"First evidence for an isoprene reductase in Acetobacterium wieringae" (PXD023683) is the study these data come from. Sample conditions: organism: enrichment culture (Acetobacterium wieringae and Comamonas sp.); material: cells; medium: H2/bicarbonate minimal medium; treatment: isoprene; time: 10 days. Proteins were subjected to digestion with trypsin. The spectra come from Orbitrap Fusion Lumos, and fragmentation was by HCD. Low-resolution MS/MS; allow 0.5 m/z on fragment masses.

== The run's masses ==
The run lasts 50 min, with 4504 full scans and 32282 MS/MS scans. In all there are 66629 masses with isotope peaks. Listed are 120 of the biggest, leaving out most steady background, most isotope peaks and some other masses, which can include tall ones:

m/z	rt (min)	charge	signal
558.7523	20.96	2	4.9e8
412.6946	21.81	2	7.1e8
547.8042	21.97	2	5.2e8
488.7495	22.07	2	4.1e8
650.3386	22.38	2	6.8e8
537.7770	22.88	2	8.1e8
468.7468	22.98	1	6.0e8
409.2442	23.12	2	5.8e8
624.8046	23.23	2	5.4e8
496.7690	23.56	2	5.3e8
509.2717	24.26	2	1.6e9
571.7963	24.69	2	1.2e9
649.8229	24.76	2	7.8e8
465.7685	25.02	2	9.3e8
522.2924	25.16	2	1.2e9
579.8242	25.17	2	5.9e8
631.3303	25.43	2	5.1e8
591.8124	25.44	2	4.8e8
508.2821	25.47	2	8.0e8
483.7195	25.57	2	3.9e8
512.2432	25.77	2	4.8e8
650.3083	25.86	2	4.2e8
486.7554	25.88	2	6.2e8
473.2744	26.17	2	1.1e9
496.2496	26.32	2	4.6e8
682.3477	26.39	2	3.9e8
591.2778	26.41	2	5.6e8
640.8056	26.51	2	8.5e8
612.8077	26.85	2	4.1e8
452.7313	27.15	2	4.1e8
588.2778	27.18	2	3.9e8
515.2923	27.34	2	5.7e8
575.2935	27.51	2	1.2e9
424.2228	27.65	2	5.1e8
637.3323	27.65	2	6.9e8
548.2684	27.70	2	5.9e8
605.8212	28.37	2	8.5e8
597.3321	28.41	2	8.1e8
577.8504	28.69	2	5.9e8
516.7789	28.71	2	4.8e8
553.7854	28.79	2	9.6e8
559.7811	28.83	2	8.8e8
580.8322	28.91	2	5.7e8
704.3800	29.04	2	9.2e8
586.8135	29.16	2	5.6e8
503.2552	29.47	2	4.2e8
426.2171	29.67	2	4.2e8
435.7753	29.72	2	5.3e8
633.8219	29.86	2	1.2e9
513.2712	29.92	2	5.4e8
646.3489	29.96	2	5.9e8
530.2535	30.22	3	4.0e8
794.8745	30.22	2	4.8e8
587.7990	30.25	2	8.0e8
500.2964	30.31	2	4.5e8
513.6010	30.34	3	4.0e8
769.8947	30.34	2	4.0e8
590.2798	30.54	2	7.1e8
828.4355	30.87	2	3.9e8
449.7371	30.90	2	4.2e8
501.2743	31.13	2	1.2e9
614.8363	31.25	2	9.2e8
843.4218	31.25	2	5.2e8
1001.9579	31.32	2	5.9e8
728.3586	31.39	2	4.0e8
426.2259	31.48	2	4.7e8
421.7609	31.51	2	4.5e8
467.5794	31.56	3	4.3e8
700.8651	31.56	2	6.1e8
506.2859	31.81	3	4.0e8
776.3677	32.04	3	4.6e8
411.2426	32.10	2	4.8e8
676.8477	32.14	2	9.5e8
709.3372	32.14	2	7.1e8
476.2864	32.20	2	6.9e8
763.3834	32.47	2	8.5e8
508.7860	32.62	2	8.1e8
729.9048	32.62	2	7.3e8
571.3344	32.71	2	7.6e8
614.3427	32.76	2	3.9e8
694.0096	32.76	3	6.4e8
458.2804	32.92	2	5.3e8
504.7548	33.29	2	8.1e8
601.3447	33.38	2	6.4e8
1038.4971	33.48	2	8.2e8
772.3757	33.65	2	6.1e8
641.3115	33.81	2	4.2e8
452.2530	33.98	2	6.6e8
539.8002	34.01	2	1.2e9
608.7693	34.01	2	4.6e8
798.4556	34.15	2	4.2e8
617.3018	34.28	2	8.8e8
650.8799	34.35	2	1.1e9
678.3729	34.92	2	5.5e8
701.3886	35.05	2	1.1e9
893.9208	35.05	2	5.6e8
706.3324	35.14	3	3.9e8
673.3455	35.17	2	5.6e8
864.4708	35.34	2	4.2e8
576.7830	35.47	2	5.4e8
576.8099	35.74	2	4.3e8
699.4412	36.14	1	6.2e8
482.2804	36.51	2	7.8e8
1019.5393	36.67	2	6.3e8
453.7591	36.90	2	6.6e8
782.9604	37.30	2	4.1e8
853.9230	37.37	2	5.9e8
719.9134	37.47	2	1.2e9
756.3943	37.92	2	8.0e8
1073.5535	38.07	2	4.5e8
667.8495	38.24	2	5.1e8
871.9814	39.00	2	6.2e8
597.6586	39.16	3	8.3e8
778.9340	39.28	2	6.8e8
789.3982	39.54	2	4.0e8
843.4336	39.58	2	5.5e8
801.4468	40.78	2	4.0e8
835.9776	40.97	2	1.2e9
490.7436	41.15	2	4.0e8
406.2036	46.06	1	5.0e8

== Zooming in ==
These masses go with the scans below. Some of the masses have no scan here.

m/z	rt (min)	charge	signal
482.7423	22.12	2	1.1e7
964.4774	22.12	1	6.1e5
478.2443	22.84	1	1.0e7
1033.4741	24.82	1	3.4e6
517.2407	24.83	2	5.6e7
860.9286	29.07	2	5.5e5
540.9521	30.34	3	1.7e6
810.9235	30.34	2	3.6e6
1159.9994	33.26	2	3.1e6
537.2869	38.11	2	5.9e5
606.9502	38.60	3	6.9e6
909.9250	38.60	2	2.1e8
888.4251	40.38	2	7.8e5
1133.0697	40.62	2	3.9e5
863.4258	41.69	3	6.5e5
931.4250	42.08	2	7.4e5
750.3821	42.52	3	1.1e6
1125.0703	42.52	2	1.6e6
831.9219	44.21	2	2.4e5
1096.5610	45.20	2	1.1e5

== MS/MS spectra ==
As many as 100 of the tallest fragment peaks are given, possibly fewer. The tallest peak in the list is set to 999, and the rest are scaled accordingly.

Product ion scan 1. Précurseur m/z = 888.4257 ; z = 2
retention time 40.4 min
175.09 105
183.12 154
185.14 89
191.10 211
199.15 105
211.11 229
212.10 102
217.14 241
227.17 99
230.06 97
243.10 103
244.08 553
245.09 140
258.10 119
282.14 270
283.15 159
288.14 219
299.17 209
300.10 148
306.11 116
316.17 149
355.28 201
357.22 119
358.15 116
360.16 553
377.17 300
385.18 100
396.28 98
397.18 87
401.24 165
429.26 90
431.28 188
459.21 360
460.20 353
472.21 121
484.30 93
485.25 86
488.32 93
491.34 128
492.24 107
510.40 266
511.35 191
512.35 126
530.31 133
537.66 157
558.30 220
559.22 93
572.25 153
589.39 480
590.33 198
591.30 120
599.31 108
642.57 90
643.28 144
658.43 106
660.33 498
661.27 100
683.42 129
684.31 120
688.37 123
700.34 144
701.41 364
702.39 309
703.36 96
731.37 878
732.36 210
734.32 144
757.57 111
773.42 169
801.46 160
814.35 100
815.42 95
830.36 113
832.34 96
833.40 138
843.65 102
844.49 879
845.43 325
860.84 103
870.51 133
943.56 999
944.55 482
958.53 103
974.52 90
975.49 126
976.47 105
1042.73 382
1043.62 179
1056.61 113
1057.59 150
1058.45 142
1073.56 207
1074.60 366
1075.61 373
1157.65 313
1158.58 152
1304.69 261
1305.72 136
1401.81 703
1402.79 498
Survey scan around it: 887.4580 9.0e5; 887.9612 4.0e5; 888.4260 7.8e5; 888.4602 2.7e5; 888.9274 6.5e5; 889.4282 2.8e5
Marked peaks:
m/z 175.09: y1
m/z 306.11: y2
m/z 377.17: y3
m/z 492.24: y4
m/z 589.39: y5
m/z 660.33: y6
m/z 731.37: y7
m/z 844.49: y8
m/z 943.56: y9
m/z 1042.73: y10
m/z 1157.65: y11
m/z 1304.69: y12
m/z 1401.81: y13
m/z 701.41: y13^2
m/z 244.08: b3
m/z 472.21: b5
m/z 734.32: b7
m/z 833.40: b8
m/z 572.25: y5-NH3
m/z 643.28: y6-NH3
m/z 357.22: b4-H2O
m/z 590.33: y5 M+1
m/z 661.27: y6 M+1
m/z 732.36: y7 M+1
m/z 845.43: y8 M+1
m/z 944.55: y9 M+1
m/z 1043.62: y10 M+1
m/z 1158.58: y11 M+1
m/z 1305.72: y12 M+1
m/z 1402.79: y13 M+1
ID: AGDMPFDVVIAAPDAMR [almost certain, 99%]

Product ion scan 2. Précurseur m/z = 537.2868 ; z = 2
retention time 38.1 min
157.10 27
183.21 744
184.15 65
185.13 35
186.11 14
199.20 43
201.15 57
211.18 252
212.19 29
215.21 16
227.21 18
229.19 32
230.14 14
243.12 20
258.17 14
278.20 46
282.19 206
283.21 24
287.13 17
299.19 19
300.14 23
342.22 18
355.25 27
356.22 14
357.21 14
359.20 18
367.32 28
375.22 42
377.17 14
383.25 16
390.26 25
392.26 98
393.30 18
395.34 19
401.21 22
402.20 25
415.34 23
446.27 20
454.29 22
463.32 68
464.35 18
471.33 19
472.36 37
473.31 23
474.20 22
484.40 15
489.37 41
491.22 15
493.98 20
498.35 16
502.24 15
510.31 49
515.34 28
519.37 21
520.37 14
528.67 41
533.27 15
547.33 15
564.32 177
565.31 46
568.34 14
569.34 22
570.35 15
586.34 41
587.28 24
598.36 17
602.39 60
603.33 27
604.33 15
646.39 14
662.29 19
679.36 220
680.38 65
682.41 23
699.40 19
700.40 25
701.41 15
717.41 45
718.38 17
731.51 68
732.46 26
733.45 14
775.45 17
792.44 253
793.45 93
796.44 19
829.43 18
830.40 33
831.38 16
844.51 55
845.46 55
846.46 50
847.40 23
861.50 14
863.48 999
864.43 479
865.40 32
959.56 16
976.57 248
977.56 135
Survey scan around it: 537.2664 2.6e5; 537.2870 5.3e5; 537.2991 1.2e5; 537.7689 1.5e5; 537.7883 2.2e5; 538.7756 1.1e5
Marked peaks:
m/z 278.20: y2
m/z 392.26: y3
m/z 463.32: y4
m/z 564.32: y5
m/z 679.36: y6
m/z 792.44: y7
m/z 863.48: y8
m/z 976.57: y9
m/z 211.18: b2
m/z 282.19: b3
m/z 510.31: b5
m/z 682.41: b7
m/z 375.22: y3-NH3
m/z 446.27: y4-NH3
m/z 183.21: a2
m/z 367.32: a4
m/z 393.30: y3 M+1
m/z 464.35: y4 M+1
m/z 565.31: y5 M+1
m/z 680.38: y6 M+1
m/z 793.45: y7 M+1
m/z 864.43: y8 M+1
m/z 977.56: y9 M+1
ID: PIALDTANMK [almost certain, 99%]

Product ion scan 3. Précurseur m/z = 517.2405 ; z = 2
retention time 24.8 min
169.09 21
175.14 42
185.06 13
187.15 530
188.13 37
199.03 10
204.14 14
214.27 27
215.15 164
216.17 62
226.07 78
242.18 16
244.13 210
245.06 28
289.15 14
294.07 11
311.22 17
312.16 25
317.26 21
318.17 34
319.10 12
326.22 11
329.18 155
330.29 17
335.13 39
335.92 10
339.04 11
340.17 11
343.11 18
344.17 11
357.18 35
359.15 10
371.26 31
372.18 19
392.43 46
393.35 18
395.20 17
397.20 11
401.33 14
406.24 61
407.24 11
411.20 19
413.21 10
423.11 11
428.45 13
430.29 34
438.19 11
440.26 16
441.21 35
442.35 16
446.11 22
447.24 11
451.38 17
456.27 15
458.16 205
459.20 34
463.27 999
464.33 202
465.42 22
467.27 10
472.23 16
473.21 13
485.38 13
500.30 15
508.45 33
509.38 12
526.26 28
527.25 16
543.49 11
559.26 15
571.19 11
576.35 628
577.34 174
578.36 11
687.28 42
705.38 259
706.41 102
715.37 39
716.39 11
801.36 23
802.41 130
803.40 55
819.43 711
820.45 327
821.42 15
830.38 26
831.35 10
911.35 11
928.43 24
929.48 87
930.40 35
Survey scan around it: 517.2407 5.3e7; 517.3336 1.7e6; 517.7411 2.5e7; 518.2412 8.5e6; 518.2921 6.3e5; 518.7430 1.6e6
Marked peaks:
m/z 175.14: y1
m/z 335.13: y2
m/z 406.24: y3
m/z 463.27: y4
m/z 576.35: y5
m/z 705.38: y6
m/z 819.43: y7
m/z 215.15: b2
m/z 329.18: b3
m/z 458.16: b4
m/z 317.26: y2-H2O
m/z 318.17: y2-NH3
m/z 687.28: y6-H2O
m/z 801.36: y7-H2O
m/z 802.41: y7-NH3
m/z 312.16: b3-NH3
m/z 441.21: b4-NH3
m/z 187.15: a2
m/z 508.45: prec-H2O^2
m/z 407.24: y3 M+1
m/z 459.20: b4 M+1
m/z 464.33: y4 M+1
m/z 577.34: y5 M+1
m/z 706.41: y6 M+1
m/z 803.40: y7-NH3 M+1
m/z 820.45: y7 M+1
ID: DVNEIGAC(cam)R [almost certain, 99%]

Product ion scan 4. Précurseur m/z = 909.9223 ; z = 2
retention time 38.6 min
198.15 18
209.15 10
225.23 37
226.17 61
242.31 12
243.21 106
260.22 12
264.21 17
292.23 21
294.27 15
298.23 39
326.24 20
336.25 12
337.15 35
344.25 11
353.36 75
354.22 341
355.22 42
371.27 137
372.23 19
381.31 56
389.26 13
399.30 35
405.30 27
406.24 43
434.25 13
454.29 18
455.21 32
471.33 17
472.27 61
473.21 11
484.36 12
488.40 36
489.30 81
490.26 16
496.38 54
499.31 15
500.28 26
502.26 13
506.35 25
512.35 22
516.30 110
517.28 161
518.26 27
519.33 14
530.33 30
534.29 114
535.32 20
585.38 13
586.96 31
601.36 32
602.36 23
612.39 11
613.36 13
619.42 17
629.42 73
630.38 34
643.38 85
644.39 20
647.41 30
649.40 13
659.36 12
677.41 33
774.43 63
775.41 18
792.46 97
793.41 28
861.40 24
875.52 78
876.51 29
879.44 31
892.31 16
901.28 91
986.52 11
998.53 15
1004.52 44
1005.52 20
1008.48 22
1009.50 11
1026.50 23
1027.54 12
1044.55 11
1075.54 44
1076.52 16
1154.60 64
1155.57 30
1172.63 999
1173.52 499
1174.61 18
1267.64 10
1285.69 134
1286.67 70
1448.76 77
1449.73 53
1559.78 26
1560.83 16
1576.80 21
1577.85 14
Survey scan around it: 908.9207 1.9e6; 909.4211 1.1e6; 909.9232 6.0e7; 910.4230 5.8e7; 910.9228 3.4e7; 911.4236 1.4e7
Marked peaks:
m/z 294.27: y2
m/z 381.31: y3
m/z 496.38: y4
m/z 643.38: y5
m/z 774.43: y6
m/z 875.52: y7
m/z 1004.52: y8
m/z 1075.54: y9
m/z 1172.63: y10
m/z 586.96: y10^2
m/z 1285.69: y11
m/z 1448.76: y12
m/z 1576.80: y13
m/z 243.21: b2
m/z 371.27: b3
m/z 534.29: b4
m/z 647.41: b5
m/z 1154.60: y10-H2O
m/z 1559.78: y13-NH3
m/z 225.23: b2-H2O
m/z 226.17: b2-NH3
m/z 353.36: b3-H2O
m/z 354.22: b3-NH3
m/z 516.30: b4-H2O
m/z 517.28: b4-NH3
m/z 629.42: b5-H2O
m/z 506.35: a4
m/z 901.28: prec-H2O^2
m/z 355.22: b3-NH3 M+1
m/z 372.23: b3 M+1
m/z 518.26: b4-NH3 M+1
m/z 535.32: b4 M+1
m/z 644.39: y5 M+1
m/z 775.41: y6 M+1
m/z 876.51: y7 M+1
m/z 1005.52: y8 M+1
m/z 1076.52: y9 M+1
m/z 1173.52: y10 M+1
m/z 1286.67: y11 M+1
m/z 1449.73: y12 M+1
m/z 1560.83: y13-NH3 M+1
m/z 1577.85: y13 M+1
ID: QNQYIPAETMFDSFK [almost certain, 99%]

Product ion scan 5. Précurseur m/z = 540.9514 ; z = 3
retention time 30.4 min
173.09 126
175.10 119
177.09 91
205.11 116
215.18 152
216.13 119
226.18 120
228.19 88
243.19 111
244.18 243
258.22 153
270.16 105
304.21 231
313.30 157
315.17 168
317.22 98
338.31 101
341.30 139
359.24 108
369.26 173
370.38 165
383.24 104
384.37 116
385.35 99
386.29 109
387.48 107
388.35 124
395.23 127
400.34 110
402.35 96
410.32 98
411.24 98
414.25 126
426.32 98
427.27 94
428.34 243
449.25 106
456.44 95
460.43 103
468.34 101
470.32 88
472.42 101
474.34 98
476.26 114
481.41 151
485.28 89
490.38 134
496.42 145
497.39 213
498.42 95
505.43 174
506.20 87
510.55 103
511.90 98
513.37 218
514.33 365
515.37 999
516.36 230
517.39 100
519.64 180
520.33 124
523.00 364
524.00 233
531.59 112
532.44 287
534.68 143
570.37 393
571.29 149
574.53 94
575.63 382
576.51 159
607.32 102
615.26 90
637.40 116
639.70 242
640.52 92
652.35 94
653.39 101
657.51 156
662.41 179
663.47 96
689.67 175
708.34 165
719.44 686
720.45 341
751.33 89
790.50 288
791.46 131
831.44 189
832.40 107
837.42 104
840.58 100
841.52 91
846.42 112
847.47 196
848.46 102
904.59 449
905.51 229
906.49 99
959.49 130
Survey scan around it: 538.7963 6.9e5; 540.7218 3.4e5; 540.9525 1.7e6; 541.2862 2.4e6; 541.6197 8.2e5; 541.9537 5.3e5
Marked peaks:
m/z 317.22: y3
m/z 515.37: y5
m/z 662.41: y6
m/z 719.44: y7
m/z 790.50: y8
m/z 847.47: y9
m/z 904.59: y10
m/z 244.18: b2
m/z 414.25: b4
m/z 513.37: b5
m/z 570.37: b6
m/z 831.44: b9
m/z 959.49: b11
m/z 228.19: y2-H2O
m/z 400.34: y4-H2O
m/z 497.39: y5-H2O
m/z 226.18: b2-H2O
m/z 498.42: y5-H2O M+1
m/z 516.36: y5 M+1
m/z 571.29: b6 M+1
m/z 663.47: y6 M+1
m/z 720.45: y7 M+1
m/z 791.46: y8 M+1
m/z 832.40: b9 M+1
m/z 848.46: y9 M+1
m/z 905.51: y10 M+1
ID: DKGIVGM(ox)GGAGFPTAVK [almost certain, 99%]

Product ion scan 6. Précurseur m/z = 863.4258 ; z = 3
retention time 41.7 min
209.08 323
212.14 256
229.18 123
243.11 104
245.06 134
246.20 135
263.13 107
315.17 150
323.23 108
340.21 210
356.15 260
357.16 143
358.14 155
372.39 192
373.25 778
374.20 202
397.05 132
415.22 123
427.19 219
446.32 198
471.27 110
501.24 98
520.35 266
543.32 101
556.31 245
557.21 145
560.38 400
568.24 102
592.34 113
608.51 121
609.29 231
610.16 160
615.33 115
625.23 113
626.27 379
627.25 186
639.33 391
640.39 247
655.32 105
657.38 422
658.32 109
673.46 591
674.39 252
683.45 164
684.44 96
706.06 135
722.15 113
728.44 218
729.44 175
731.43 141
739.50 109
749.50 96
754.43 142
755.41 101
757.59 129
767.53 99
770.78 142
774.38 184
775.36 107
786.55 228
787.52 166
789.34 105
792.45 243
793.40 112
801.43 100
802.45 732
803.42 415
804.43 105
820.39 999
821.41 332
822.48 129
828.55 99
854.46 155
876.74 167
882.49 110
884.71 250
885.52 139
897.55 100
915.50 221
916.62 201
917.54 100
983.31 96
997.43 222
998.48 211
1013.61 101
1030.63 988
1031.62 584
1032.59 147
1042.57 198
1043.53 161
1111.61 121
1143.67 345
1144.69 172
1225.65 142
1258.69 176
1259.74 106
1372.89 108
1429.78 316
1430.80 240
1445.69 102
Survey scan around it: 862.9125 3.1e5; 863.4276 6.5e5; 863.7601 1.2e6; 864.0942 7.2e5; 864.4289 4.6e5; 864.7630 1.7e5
Marked peaks:
m/z 246.20: y2
m/z 446.32: y4
m/z 560.38: y5
m/z 673.46: y6
m/z 786.55: y7
m/z 915.50: y8
m/z 1030.63: y9
m/z 1143.67: y10
m/z 1258.69: y11
m/z 1429.78: y13
m/z 209.08: b2
m/z 356.15: b3
m/z 427.19: b4
m/z 556.31: b5
m/z 657.38: b6
m/z 820.39: b7
m/z 1445.69: b13
m/z 229.18: y2-NH3
m/z 543.32: y5-NH3
m/z 897.55: y8-H2O
m/z 1013.61: y9-NH3
m/z 639.33: b6-H2O
m/z 802.45: b7-H2O
m/z 792.45: a7
m/z 658.32: b6 M+1
m/z 674.39: y6 M+1
m/z 803.42: b7-H2O M+1
m/z 821.41: b7 M+1
m/z 1031.62: y9 M+1
m/z 1144.69: y10 M+1
m/z 1259.74: y11 M+1
m/z 1430.80: y13 M+1
ID: AHFAETYPNQGNDIDEILNSLVK [almost certain, 99%]

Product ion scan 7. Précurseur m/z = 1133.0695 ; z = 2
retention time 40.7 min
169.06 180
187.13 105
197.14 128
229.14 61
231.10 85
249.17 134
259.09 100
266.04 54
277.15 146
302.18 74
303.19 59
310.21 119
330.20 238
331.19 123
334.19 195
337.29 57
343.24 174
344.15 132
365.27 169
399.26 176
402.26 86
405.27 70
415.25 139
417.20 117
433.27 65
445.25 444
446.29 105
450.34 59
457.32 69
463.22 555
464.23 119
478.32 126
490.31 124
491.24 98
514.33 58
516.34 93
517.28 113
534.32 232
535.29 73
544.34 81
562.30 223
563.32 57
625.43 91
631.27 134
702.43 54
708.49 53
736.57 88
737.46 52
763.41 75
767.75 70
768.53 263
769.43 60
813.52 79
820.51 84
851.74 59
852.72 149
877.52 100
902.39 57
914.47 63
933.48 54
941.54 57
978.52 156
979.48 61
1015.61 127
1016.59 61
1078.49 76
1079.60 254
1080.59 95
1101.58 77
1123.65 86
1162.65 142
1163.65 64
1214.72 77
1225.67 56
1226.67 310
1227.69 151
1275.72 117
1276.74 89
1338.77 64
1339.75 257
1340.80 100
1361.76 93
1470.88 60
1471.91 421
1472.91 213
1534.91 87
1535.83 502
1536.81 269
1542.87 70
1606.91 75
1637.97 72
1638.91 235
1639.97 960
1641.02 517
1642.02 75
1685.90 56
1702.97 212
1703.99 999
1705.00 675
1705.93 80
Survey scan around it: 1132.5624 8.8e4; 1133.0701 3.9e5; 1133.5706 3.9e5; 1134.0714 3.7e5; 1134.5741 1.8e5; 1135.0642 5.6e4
Marked peaks:
m/z 343.24: y3
m/z 490.31: y4
m/z 763.41: y6
m/z 877.52: y7
m/z 978.52: y8
m/z 1079.60: y9
m/z 1226.67: y10
m/z 1339.75: y11
m/z 1535.83: y13
m/z 768.53: y13^2
m/z 1606.91: y14
m/z 1703.99: y15
m/z 852.72: y15^2
m/z 277.15: b2
m/z 463.22: b4
m/z 562.30: b5
m/z 229.14: y2-NH3
m/z 1685.90: y15-H2O
m/z 259.09: b2-H2O
m/z 330.20: b3-H2O
m/z 445.25: b4-H2O
m/z 544.34: b5-H2O
m/z 249.17: a2
m/z 534.32: a5
m/z 631.27: a6
m/z 702.43: a7
m/z 446.29: b4-H2O M+1
m/z 464.23: b4 M+1
m/z 563.32: b5 M+1
m/z 979.48: y8 M+1
m/z 1080.59: y9 M+1
m/z 1227.69: y10 M+1
m/z 1340.80: y11 M+1
m/z 1536.81: y13 M+1
m/z 1705.00: y15 M+1
ID: EFADVPAPVLFTTNC(cam)IM(ox)PVK [almost certain, 99%]

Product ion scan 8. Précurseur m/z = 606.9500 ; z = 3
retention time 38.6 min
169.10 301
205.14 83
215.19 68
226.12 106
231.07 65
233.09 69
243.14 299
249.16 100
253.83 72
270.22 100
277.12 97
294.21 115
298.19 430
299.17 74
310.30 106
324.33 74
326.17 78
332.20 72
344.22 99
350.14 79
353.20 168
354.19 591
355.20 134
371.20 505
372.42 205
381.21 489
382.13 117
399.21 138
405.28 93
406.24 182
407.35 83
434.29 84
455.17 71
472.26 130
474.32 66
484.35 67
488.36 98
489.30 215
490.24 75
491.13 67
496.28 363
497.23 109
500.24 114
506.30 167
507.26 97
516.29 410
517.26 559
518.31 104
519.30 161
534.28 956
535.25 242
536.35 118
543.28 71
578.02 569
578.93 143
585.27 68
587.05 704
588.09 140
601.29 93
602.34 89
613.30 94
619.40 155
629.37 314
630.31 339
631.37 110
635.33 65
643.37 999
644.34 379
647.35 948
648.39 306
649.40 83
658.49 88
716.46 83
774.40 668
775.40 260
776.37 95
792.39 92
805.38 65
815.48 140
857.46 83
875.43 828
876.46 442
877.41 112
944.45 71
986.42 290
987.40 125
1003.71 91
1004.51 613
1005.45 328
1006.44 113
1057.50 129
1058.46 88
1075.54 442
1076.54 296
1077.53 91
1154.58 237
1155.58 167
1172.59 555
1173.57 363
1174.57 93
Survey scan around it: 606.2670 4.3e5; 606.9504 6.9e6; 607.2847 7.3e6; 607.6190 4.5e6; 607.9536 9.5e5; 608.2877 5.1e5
The same neutral mass as scan 4, in a different charge state and at about the same time. Recurring here: scan 4's y4, y5, y6, y7, y8, y9, y10 and y10^2.
Marked peaks:
m/z 294.21: y2
m/z 381.21: y3
m/z 496.28: y4
m/z 643.37: y5
m/z 774.40: y6
m/z 875.43: y7
m/z 1004.51: y8
m/z 1075.54: y9
m/z 1172.59: y10
m/z 587.05: y10^2
m/z 243.14: b2
m/z 371.20: b3
m/z 534.28: b4
m/z 647.35: b5
m/z 324.33: b5^2
m/z 815.48: b7
m/z 944.45: b8
m/z 857.46: y7-H2O
m/z 1154.58: y10-H2O
m/z 226.12: b2-NH3
m/z 353.20: b3-H2O
m/z 354.19: b3-NH3
m/z 516.29: b4-H2O
m/z 517.26: b4-NH3
m/z 629.37: b5-H2O
m/z 630.31: b5-NH3
m/z 399.21: b7-H2O^2
m/z 215.19: a2
m/z 506.30: a4
m/z 619.40: a5
m/z 601.29: prec-H2O^3
m/z 355.20: b3-NH3 M+1
m/z 382.13: y3 M+1
m/z 497.23: y4 M+1
m/z 518.31: b4-NH3 M+1
m/z 535.25: b4 M+1
m/z 631.37: b5-NH3 M+1
m/z 644.34: y5 M+1
m/z 648.39: b5 M+1
m/z 775.40: y6 M+1
m/z 876.46: y7 M+1
m/z 1005.45: y8 M+1
m/z 1076.54: y9 M+1
m/z 1155.58: y10-H2O M+1
m/z 1173.57: y10 M+1
ID: QNQYIPAETMFDSFK [almost certain, 99%]

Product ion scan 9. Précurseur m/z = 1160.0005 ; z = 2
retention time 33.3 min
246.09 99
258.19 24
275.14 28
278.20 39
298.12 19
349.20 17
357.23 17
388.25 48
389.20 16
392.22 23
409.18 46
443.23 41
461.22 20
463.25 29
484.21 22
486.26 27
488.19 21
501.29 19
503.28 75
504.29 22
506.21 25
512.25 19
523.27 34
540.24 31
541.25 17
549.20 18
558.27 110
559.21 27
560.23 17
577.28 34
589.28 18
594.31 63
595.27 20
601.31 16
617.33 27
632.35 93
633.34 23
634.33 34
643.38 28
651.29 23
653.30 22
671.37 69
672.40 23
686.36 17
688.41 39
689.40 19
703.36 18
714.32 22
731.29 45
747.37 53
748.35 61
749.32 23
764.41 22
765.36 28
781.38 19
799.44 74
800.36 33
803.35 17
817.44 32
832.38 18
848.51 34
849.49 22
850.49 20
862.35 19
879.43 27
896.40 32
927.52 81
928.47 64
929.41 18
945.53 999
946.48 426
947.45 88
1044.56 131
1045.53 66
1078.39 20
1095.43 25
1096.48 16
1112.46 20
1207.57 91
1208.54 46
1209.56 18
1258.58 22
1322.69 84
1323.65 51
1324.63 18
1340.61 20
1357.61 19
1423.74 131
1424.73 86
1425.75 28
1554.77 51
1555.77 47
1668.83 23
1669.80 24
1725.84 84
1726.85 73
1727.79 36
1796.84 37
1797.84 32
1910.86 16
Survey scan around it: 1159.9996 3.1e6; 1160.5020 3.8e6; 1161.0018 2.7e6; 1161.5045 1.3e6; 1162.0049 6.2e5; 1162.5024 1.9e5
Marked peaks:
m/z 275.14: y2
m/z 388.25: y3
m/z 503.28: y4
m/z 632.35: y5
m/z 848.51: y7
m/z 945.53: y8
m/z 1044.56: y9
m/z 1207.57: y10
m/z 1322.69: y11
m/z 1423.74: y12
m/z 1668.83: y14
m/z 1725.84: y15
m/z 1796.84: y16
m/z 246.09: b2
m/z 409.18: b3
m/z 523.27: b4
m/z 594.31: b5
m/z 651.29: b6
m/z 765.36: b7
m/z 896.40: b8
m/z 1112.46: b10
m/z 258.19: y2-NH3
m/z 486.26: y4-NH3
m/z 927.52: y8-H2O
m/z 392.22: b3-NH3
m/z 506.21: b4-NH3
m/z 577.28: b5-NH3
m/z 634.33: b6-NH3
m/z 748.35: b7-NH3
m/z 879.43: b8-NH3
m/z 1095.43: b10-NH3
m/z 1258.58: b11-NH3
m/z 389.20: y3 M+1
m/z 504.29: y4 M+1
m/z 595.27: b5 M+1
m/z 749.32: b7-NH3 M+1
m/z 849.49: y7 M+1
m/z 946.48: y8 M+1
m/z 1045.53: y9 M+1
m/z 1096.48: b10-NH3 M+1
m/z 1208.54: y10 M+1
m/z 1323.65: y11 M+1
m/z 1424.73: y12 M+1
m/z 1726.85: y15 M+1
m/z 1797.84: y16 M+1
ID: MNYNAGNMTDYVPTDEDLQK [almost certain, 99%]

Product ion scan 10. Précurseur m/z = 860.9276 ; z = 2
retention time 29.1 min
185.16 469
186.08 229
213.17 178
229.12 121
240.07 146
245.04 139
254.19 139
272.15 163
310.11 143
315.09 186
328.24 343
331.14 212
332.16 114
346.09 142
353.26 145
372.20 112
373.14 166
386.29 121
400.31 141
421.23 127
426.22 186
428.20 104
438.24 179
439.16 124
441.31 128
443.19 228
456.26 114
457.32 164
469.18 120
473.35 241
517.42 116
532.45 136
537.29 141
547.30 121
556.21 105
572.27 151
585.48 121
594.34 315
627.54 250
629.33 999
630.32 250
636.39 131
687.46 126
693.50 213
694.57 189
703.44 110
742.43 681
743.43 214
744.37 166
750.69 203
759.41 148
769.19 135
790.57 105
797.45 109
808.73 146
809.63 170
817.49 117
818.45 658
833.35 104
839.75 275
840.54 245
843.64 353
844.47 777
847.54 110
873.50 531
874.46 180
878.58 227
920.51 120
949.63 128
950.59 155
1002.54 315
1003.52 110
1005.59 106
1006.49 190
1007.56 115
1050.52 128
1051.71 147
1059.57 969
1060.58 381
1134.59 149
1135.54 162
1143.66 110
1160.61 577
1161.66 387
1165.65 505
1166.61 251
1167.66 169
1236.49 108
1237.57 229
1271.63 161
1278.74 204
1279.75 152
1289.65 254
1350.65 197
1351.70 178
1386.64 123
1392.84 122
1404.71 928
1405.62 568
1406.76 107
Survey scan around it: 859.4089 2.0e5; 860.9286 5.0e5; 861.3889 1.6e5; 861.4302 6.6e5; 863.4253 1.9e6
Marked peaks:
m/z 310.11: y2
m/z 438.24: y3
m/z 537.29: y4
m/z 594.34: y5
m/z 693.50: y6
m/z 878.58: y8
m/z 949.63: y9
m/z 1050.52: y10
m/z 1165.65: y11
m/z 1278.74: y12
m/z 315.09: b3
m/z 443.19: b4
m/z 556.21: b5
m/z 843.64: b8
m/z 421.23: y3-NH3
m/z 426.22: b4-NH3
m/z 1279.75: y12 M+1
ID: ANEQIDTAANVGVQYK [almost certain, 99%]

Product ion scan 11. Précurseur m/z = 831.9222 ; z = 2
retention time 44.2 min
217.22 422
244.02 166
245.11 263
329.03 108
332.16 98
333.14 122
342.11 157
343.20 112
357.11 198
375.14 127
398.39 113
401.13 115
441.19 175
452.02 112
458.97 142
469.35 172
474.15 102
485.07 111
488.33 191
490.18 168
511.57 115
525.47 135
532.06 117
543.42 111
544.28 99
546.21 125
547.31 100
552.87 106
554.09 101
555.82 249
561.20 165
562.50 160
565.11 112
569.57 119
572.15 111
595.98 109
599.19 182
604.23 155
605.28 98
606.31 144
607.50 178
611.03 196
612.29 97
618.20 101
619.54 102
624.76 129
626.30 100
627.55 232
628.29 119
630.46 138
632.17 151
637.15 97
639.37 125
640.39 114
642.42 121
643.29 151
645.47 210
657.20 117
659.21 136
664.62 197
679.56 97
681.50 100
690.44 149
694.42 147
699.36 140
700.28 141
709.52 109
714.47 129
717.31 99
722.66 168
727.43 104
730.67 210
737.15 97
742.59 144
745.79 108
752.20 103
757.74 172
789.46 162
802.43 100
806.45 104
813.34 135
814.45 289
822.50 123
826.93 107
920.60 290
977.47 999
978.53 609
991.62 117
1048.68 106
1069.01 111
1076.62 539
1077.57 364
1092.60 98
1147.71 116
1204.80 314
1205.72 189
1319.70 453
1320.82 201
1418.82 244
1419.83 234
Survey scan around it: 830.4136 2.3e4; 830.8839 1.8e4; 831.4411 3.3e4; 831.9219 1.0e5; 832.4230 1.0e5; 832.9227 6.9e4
Marked peaks:
m/z 561.20: y5
m/z 690.44: y6
m/z 789.46: y7
m/z 920.60: y8
m/z 977.47: y9
m/z 1076.62: y10
m/z 1147.71: y11
m/z 1204.80: y12
m/z 1319.70: y13
m/z 1418.82: y14
m/z 245.11: b2
m/z 543.42: y5-H2O
m/z 441.19: b4-H2O
m/z 217.22: a2
m/z 488.33: a5
m/z 978.53: y9 M+1
m/z 1077.57: y10 M+1
m/z 1205.72: y12 M+1
m/z 1320.82: y13 M+1
m/z 1419.83: y14 M+1
ID: MIVDGAVGMVEMALAR [almost certain, 99%]

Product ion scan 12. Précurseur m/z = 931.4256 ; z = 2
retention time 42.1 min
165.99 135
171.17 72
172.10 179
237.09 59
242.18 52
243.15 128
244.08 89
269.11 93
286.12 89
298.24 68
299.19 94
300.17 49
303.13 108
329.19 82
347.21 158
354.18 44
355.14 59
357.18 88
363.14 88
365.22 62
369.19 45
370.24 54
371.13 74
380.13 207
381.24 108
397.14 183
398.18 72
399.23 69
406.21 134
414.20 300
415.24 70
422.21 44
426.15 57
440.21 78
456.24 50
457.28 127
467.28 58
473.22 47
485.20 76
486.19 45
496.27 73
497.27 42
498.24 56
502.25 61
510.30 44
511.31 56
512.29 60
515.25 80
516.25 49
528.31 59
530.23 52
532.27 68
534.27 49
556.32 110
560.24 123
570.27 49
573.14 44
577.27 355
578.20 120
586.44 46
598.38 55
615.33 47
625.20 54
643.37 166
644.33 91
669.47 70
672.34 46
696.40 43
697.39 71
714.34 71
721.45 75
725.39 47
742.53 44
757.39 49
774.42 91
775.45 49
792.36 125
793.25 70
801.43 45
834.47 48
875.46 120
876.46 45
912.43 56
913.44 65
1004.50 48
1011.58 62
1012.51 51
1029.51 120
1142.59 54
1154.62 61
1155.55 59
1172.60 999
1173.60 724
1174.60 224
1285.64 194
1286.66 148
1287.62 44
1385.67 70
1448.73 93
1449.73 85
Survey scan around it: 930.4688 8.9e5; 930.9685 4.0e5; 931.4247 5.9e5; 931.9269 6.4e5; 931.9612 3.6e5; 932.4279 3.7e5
Compared with scan 4, this peptide measures about 43.01 Da heavier. The peaks in common include that scan's y4, y5, y6, y7, y8, y10, y11 and y12. Shifted by that mass: scan 4's b2 to 286.12, b3 to 414.20, b4 to 577.27.
Marked peaks:
m/z 381.24: y3
m/z 496.27: y4
m/z 643.37: y5
m/z 774.42: y6
m/z 875.46: y7
m/z 1004.50: y8
m/z 1172.60: y10
m/z 1285.64: y11
m/z 1448.73: y12
m/z 172.10: b1
m/z 286.12: b2
m/z 414.20: b3
m/z 577.27: b4
m/z 363.14: y3-H2O
m/z 757.39: y6-NH3
m/z 1154.62: y10-H2O
m/z 269.11: b2-NH3
m/z 397.14: b3-NH3
m/z 560.24: b4-NH3
m/z 672.34: b5-H2O
m/z 415.24: b3 M+1
m/z 578.20: b4 M+1
m/z 644.33: y5 M+1
m/z 775.45: y6 M+1
m/z 876.46: y7 M+1
m/z 1173.60: y10 M+1
m/z 1286.66: y11 M+1
m/z 1449.73: y12 M+1
ID: (carb)-QNQYIPAETMFDSFK [highly likely, 90%]

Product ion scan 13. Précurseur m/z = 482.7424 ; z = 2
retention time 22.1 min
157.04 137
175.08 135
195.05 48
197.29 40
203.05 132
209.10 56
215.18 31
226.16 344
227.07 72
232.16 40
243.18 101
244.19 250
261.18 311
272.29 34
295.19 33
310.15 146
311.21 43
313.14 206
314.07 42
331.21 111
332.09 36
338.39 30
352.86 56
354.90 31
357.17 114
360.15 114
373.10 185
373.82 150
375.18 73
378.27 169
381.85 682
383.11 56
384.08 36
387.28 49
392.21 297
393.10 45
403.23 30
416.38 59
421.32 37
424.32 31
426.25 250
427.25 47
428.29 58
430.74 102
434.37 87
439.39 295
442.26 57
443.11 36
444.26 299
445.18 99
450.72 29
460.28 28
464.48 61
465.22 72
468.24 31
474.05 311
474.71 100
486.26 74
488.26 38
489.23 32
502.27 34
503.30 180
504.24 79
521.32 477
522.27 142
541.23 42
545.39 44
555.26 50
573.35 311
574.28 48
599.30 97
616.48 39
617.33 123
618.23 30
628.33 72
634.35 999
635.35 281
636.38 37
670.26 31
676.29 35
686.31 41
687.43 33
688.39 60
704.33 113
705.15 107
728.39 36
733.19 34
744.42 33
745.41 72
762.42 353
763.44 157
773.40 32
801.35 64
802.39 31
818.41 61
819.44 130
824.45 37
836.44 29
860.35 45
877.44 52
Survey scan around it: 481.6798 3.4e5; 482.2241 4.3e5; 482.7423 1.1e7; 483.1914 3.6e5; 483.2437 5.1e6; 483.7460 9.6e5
Marked peaks:
m/z 261.18: y2
m/z 392.21: y3
m/z 521.32: y4
m/z 634.35: y5
m/z 762.42: y6
m/z 381.85: y6^2
m/z 877.44: y7
m/z 439.39: y7^2
m/z 203.05: b2
m/z 331.21: b3
m/z 444.26: b4
m/z 573.35: b5
m/z 704.33: b6
m/z 818.41: b7
m/z 243.18: y2-H2O
m/z 244.19: y2-NH3
m/z 375.18: y3-NH3
m/z 617.33: y5-NH3
m/z 744.42: y6-H2O
m/z 745.41: y6-NH3
m/z 313.14: b3-H2O
m/z 426.25: b4-H2O
m/z 555.26: b5-H2O
m/z 686.31: b6-H2O
m/z 801.35: b7-NH3
m/z 175.08: a2
m/z 474.05: prec-H2O^2
m/z 393.10: y3 M+1
m/z 445.18: b4 M+1
m/z 522.27: y4 M+1
m/z 574.28: b5 M+1
m/z 618.23: y5-NH3 M+1
m/z 635.35: y5 M+1
m/z 763.44: y6 M+1
m/z 802.39: b7-NH3 M+1
ID: SDKLEMNK [almost certain, 99%]

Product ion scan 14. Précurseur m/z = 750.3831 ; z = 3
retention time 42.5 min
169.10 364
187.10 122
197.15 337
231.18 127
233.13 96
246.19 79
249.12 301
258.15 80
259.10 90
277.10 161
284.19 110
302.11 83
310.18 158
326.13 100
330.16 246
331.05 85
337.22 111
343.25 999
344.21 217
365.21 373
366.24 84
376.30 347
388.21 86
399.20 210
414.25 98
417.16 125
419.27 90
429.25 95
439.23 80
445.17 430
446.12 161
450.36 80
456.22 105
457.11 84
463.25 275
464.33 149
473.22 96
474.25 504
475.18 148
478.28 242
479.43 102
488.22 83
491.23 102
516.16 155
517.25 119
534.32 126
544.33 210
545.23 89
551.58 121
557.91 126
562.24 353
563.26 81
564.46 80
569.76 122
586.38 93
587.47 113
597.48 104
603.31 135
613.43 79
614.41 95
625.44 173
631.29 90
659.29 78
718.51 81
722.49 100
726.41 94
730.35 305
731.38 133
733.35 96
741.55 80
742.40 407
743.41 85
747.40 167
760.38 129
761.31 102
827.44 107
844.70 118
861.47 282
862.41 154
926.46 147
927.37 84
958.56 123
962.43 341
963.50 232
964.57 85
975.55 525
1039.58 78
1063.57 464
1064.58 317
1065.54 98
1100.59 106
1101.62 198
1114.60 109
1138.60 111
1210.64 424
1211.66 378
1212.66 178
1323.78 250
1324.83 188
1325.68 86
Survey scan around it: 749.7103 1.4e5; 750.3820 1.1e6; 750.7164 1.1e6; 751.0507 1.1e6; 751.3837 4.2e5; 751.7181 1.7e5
Against scan 7, this peptide measures about 16.00 Da lighter. Shared peaks include that scan's b2, b4, b5 and y3. Moved by the same mass: that scan's y4 to 474.25, y6 to 747.40, y7 to 861.47, y8 to 962.43, y9 to 1063.57.
Marked peaks:
m/z 246.19: y2
m/z 343.25: y3
m/z 474.25: y4
m/z 587.47: y5
m/z 747.40: y6
m/z 861.47: y7
m/z 962.43: y8
m/z 1063.57: y9
m/z 1210.64: y10
m/z 1323.78: y11
m/z 760.38: y13^2
m/z 844.70: y15^2
m/z 277.10: b2
m/z 463.25: b4
m/z 562.24: b5
m/z 659.29: b6
m/z 730.35: b7
m/z 827.44: b8
m/z 926.46: b9
m/z 1039.58: b10
m/z 259.10: b2-H2O
m/z 445.17: b4-H2O
m/z 249.12: a2
m/z 534.32: a5
m/z 631.29: a6
m/z 330.16: b3-H2O or b6^2
m/z 446.12: b4-H2O M+1
m/z 475.18: y4 M+1
m/z 563.26: b5 M+1
m/z 731.38: b7 M+1
m/z 862.41: y7 M+1
m/z 927.37: b9 M+1
m/z 963.50: y8 M+1
m/z 1064.58: y9 M+1
m/z 1211.66: y10 M+1
m/z 1324.83: y11 M+1
ID: EFADVPAPVLFTTNC(cam)IMPVK [almost certain, 99%]

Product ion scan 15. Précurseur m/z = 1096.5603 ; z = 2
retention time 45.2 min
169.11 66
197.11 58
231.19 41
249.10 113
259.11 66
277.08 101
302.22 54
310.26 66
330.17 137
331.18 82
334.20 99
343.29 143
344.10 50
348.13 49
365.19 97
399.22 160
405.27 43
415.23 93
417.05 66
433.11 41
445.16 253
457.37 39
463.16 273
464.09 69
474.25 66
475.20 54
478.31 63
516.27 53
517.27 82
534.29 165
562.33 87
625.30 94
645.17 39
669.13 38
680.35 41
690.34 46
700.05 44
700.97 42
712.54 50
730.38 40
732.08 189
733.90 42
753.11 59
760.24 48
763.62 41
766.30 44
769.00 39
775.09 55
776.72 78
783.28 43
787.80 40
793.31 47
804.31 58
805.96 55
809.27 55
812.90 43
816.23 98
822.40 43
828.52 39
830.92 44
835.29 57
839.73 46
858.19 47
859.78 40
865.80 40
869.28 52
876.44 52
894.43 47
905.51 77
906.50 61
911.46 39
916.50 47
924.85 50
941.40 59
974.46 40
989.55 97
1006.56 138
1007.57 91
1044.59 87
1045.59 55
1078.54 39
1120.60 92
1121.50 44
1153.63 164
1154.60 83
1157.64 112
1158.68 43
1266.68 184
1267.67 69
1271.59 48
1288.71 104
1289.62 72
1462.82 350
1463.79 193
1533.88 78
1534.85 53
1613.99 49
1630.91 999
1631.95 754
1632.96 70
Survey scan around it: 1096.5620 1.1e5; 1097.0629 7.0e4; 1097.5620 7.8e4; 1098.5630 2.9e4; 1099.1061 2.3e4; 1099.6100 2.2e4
Relative to scan 14, this peptide measures about 57.02 Da lighter. Shared peaks include that scan's b2, b4, b5, b7, y3 and y4. Shifted by that mass: that scan's y6 to 690.34, y7 to 804.31, y8 to 905.51, y9 to 1006.56, y10 to 1153.63.
Marked peaks:
m/z 343.29: y3
m/z 474.25: y4
m/z 690.34: y6
m/z 804.31: y7
m/z 905.51: y8
m/z 1006.56: y9
m/z 1153.63: y10
m/z 1266.68: y11
m/z 1462.82: y13
m/z 732.08: y13^2
m/z 1533.88: y14
m/z 1630.91: y15
m/z 816.23: y15^2
m/z 277.08: b2
m/z 348.13: b3
m/z 463.16: b4
m/z 562.33: b5
m/z 730.38: b7
m/z 457.37: y4-NH3
m/z 989.55: y9-NH3
m/z 259.11: b2-H2O
m/z 330.17: b3-H2O
m/z 445.16: b4-H2O
m/z 249.10: a2
m/z 534.29: a5
m/z 464.09: b4 M+1
m/z 1007.57: y9 M+1
m/z 1154.60: y10 M+1
m/z 1267.67: y11 M+1
m/z 1463.79: y13 M+1
m/z 1534.85: y14 M+1
m/z 1631.95: y15 M+1
ID: EFADVPAPVLFTTNCIMPVK [almost certain, 99%]

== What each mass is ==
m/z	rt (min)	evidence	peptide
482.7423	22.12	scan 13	SDKLEMNK
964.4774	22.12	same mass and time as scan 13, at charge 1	SDKLEMNK
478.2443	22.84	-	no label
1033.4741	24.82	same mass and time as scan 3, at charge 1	DVNEIGAC(cam)R
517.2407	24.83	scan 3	DVNEIGAC(cam)R
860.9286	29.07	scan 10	ANEQIDTAANVGVQYK
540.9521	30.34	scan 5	DKGIVGM(ox)GGAGFPTAVK
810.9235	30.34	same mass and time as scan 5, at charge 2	DKGIVGM(ox)GGAGFPTAVK
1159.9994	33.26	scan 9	MNYNAGNMTDYVPTDEDLQK
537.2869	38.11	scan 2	PIALDTANMK
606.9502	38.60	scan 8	QNQYIPAETMFDSFK
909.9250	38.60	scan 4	QNQYIPAETMFDSFK
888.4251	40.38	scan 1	AGDMPFDVVIAAPDAMR
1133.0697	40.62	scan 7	EFADVPAPVLFTTNC(cam)IM(ox)PVK
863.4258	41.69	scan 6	AHFAETYPNQGNDIDEILNSLVK
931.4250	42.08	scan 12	(carb)-QNQYIPAETMFDSFK
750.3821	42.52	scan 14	EFADVPAPVLFTTNC(cam)IMPVK
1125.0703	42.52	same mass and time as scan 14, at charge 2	EFADVPAPVLFTTNC(cam)IMPVK
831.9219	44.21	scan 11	MIVDGAVGMVEMALAR
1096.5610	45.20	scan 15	EFADVPAPVLFTTNCIMPVK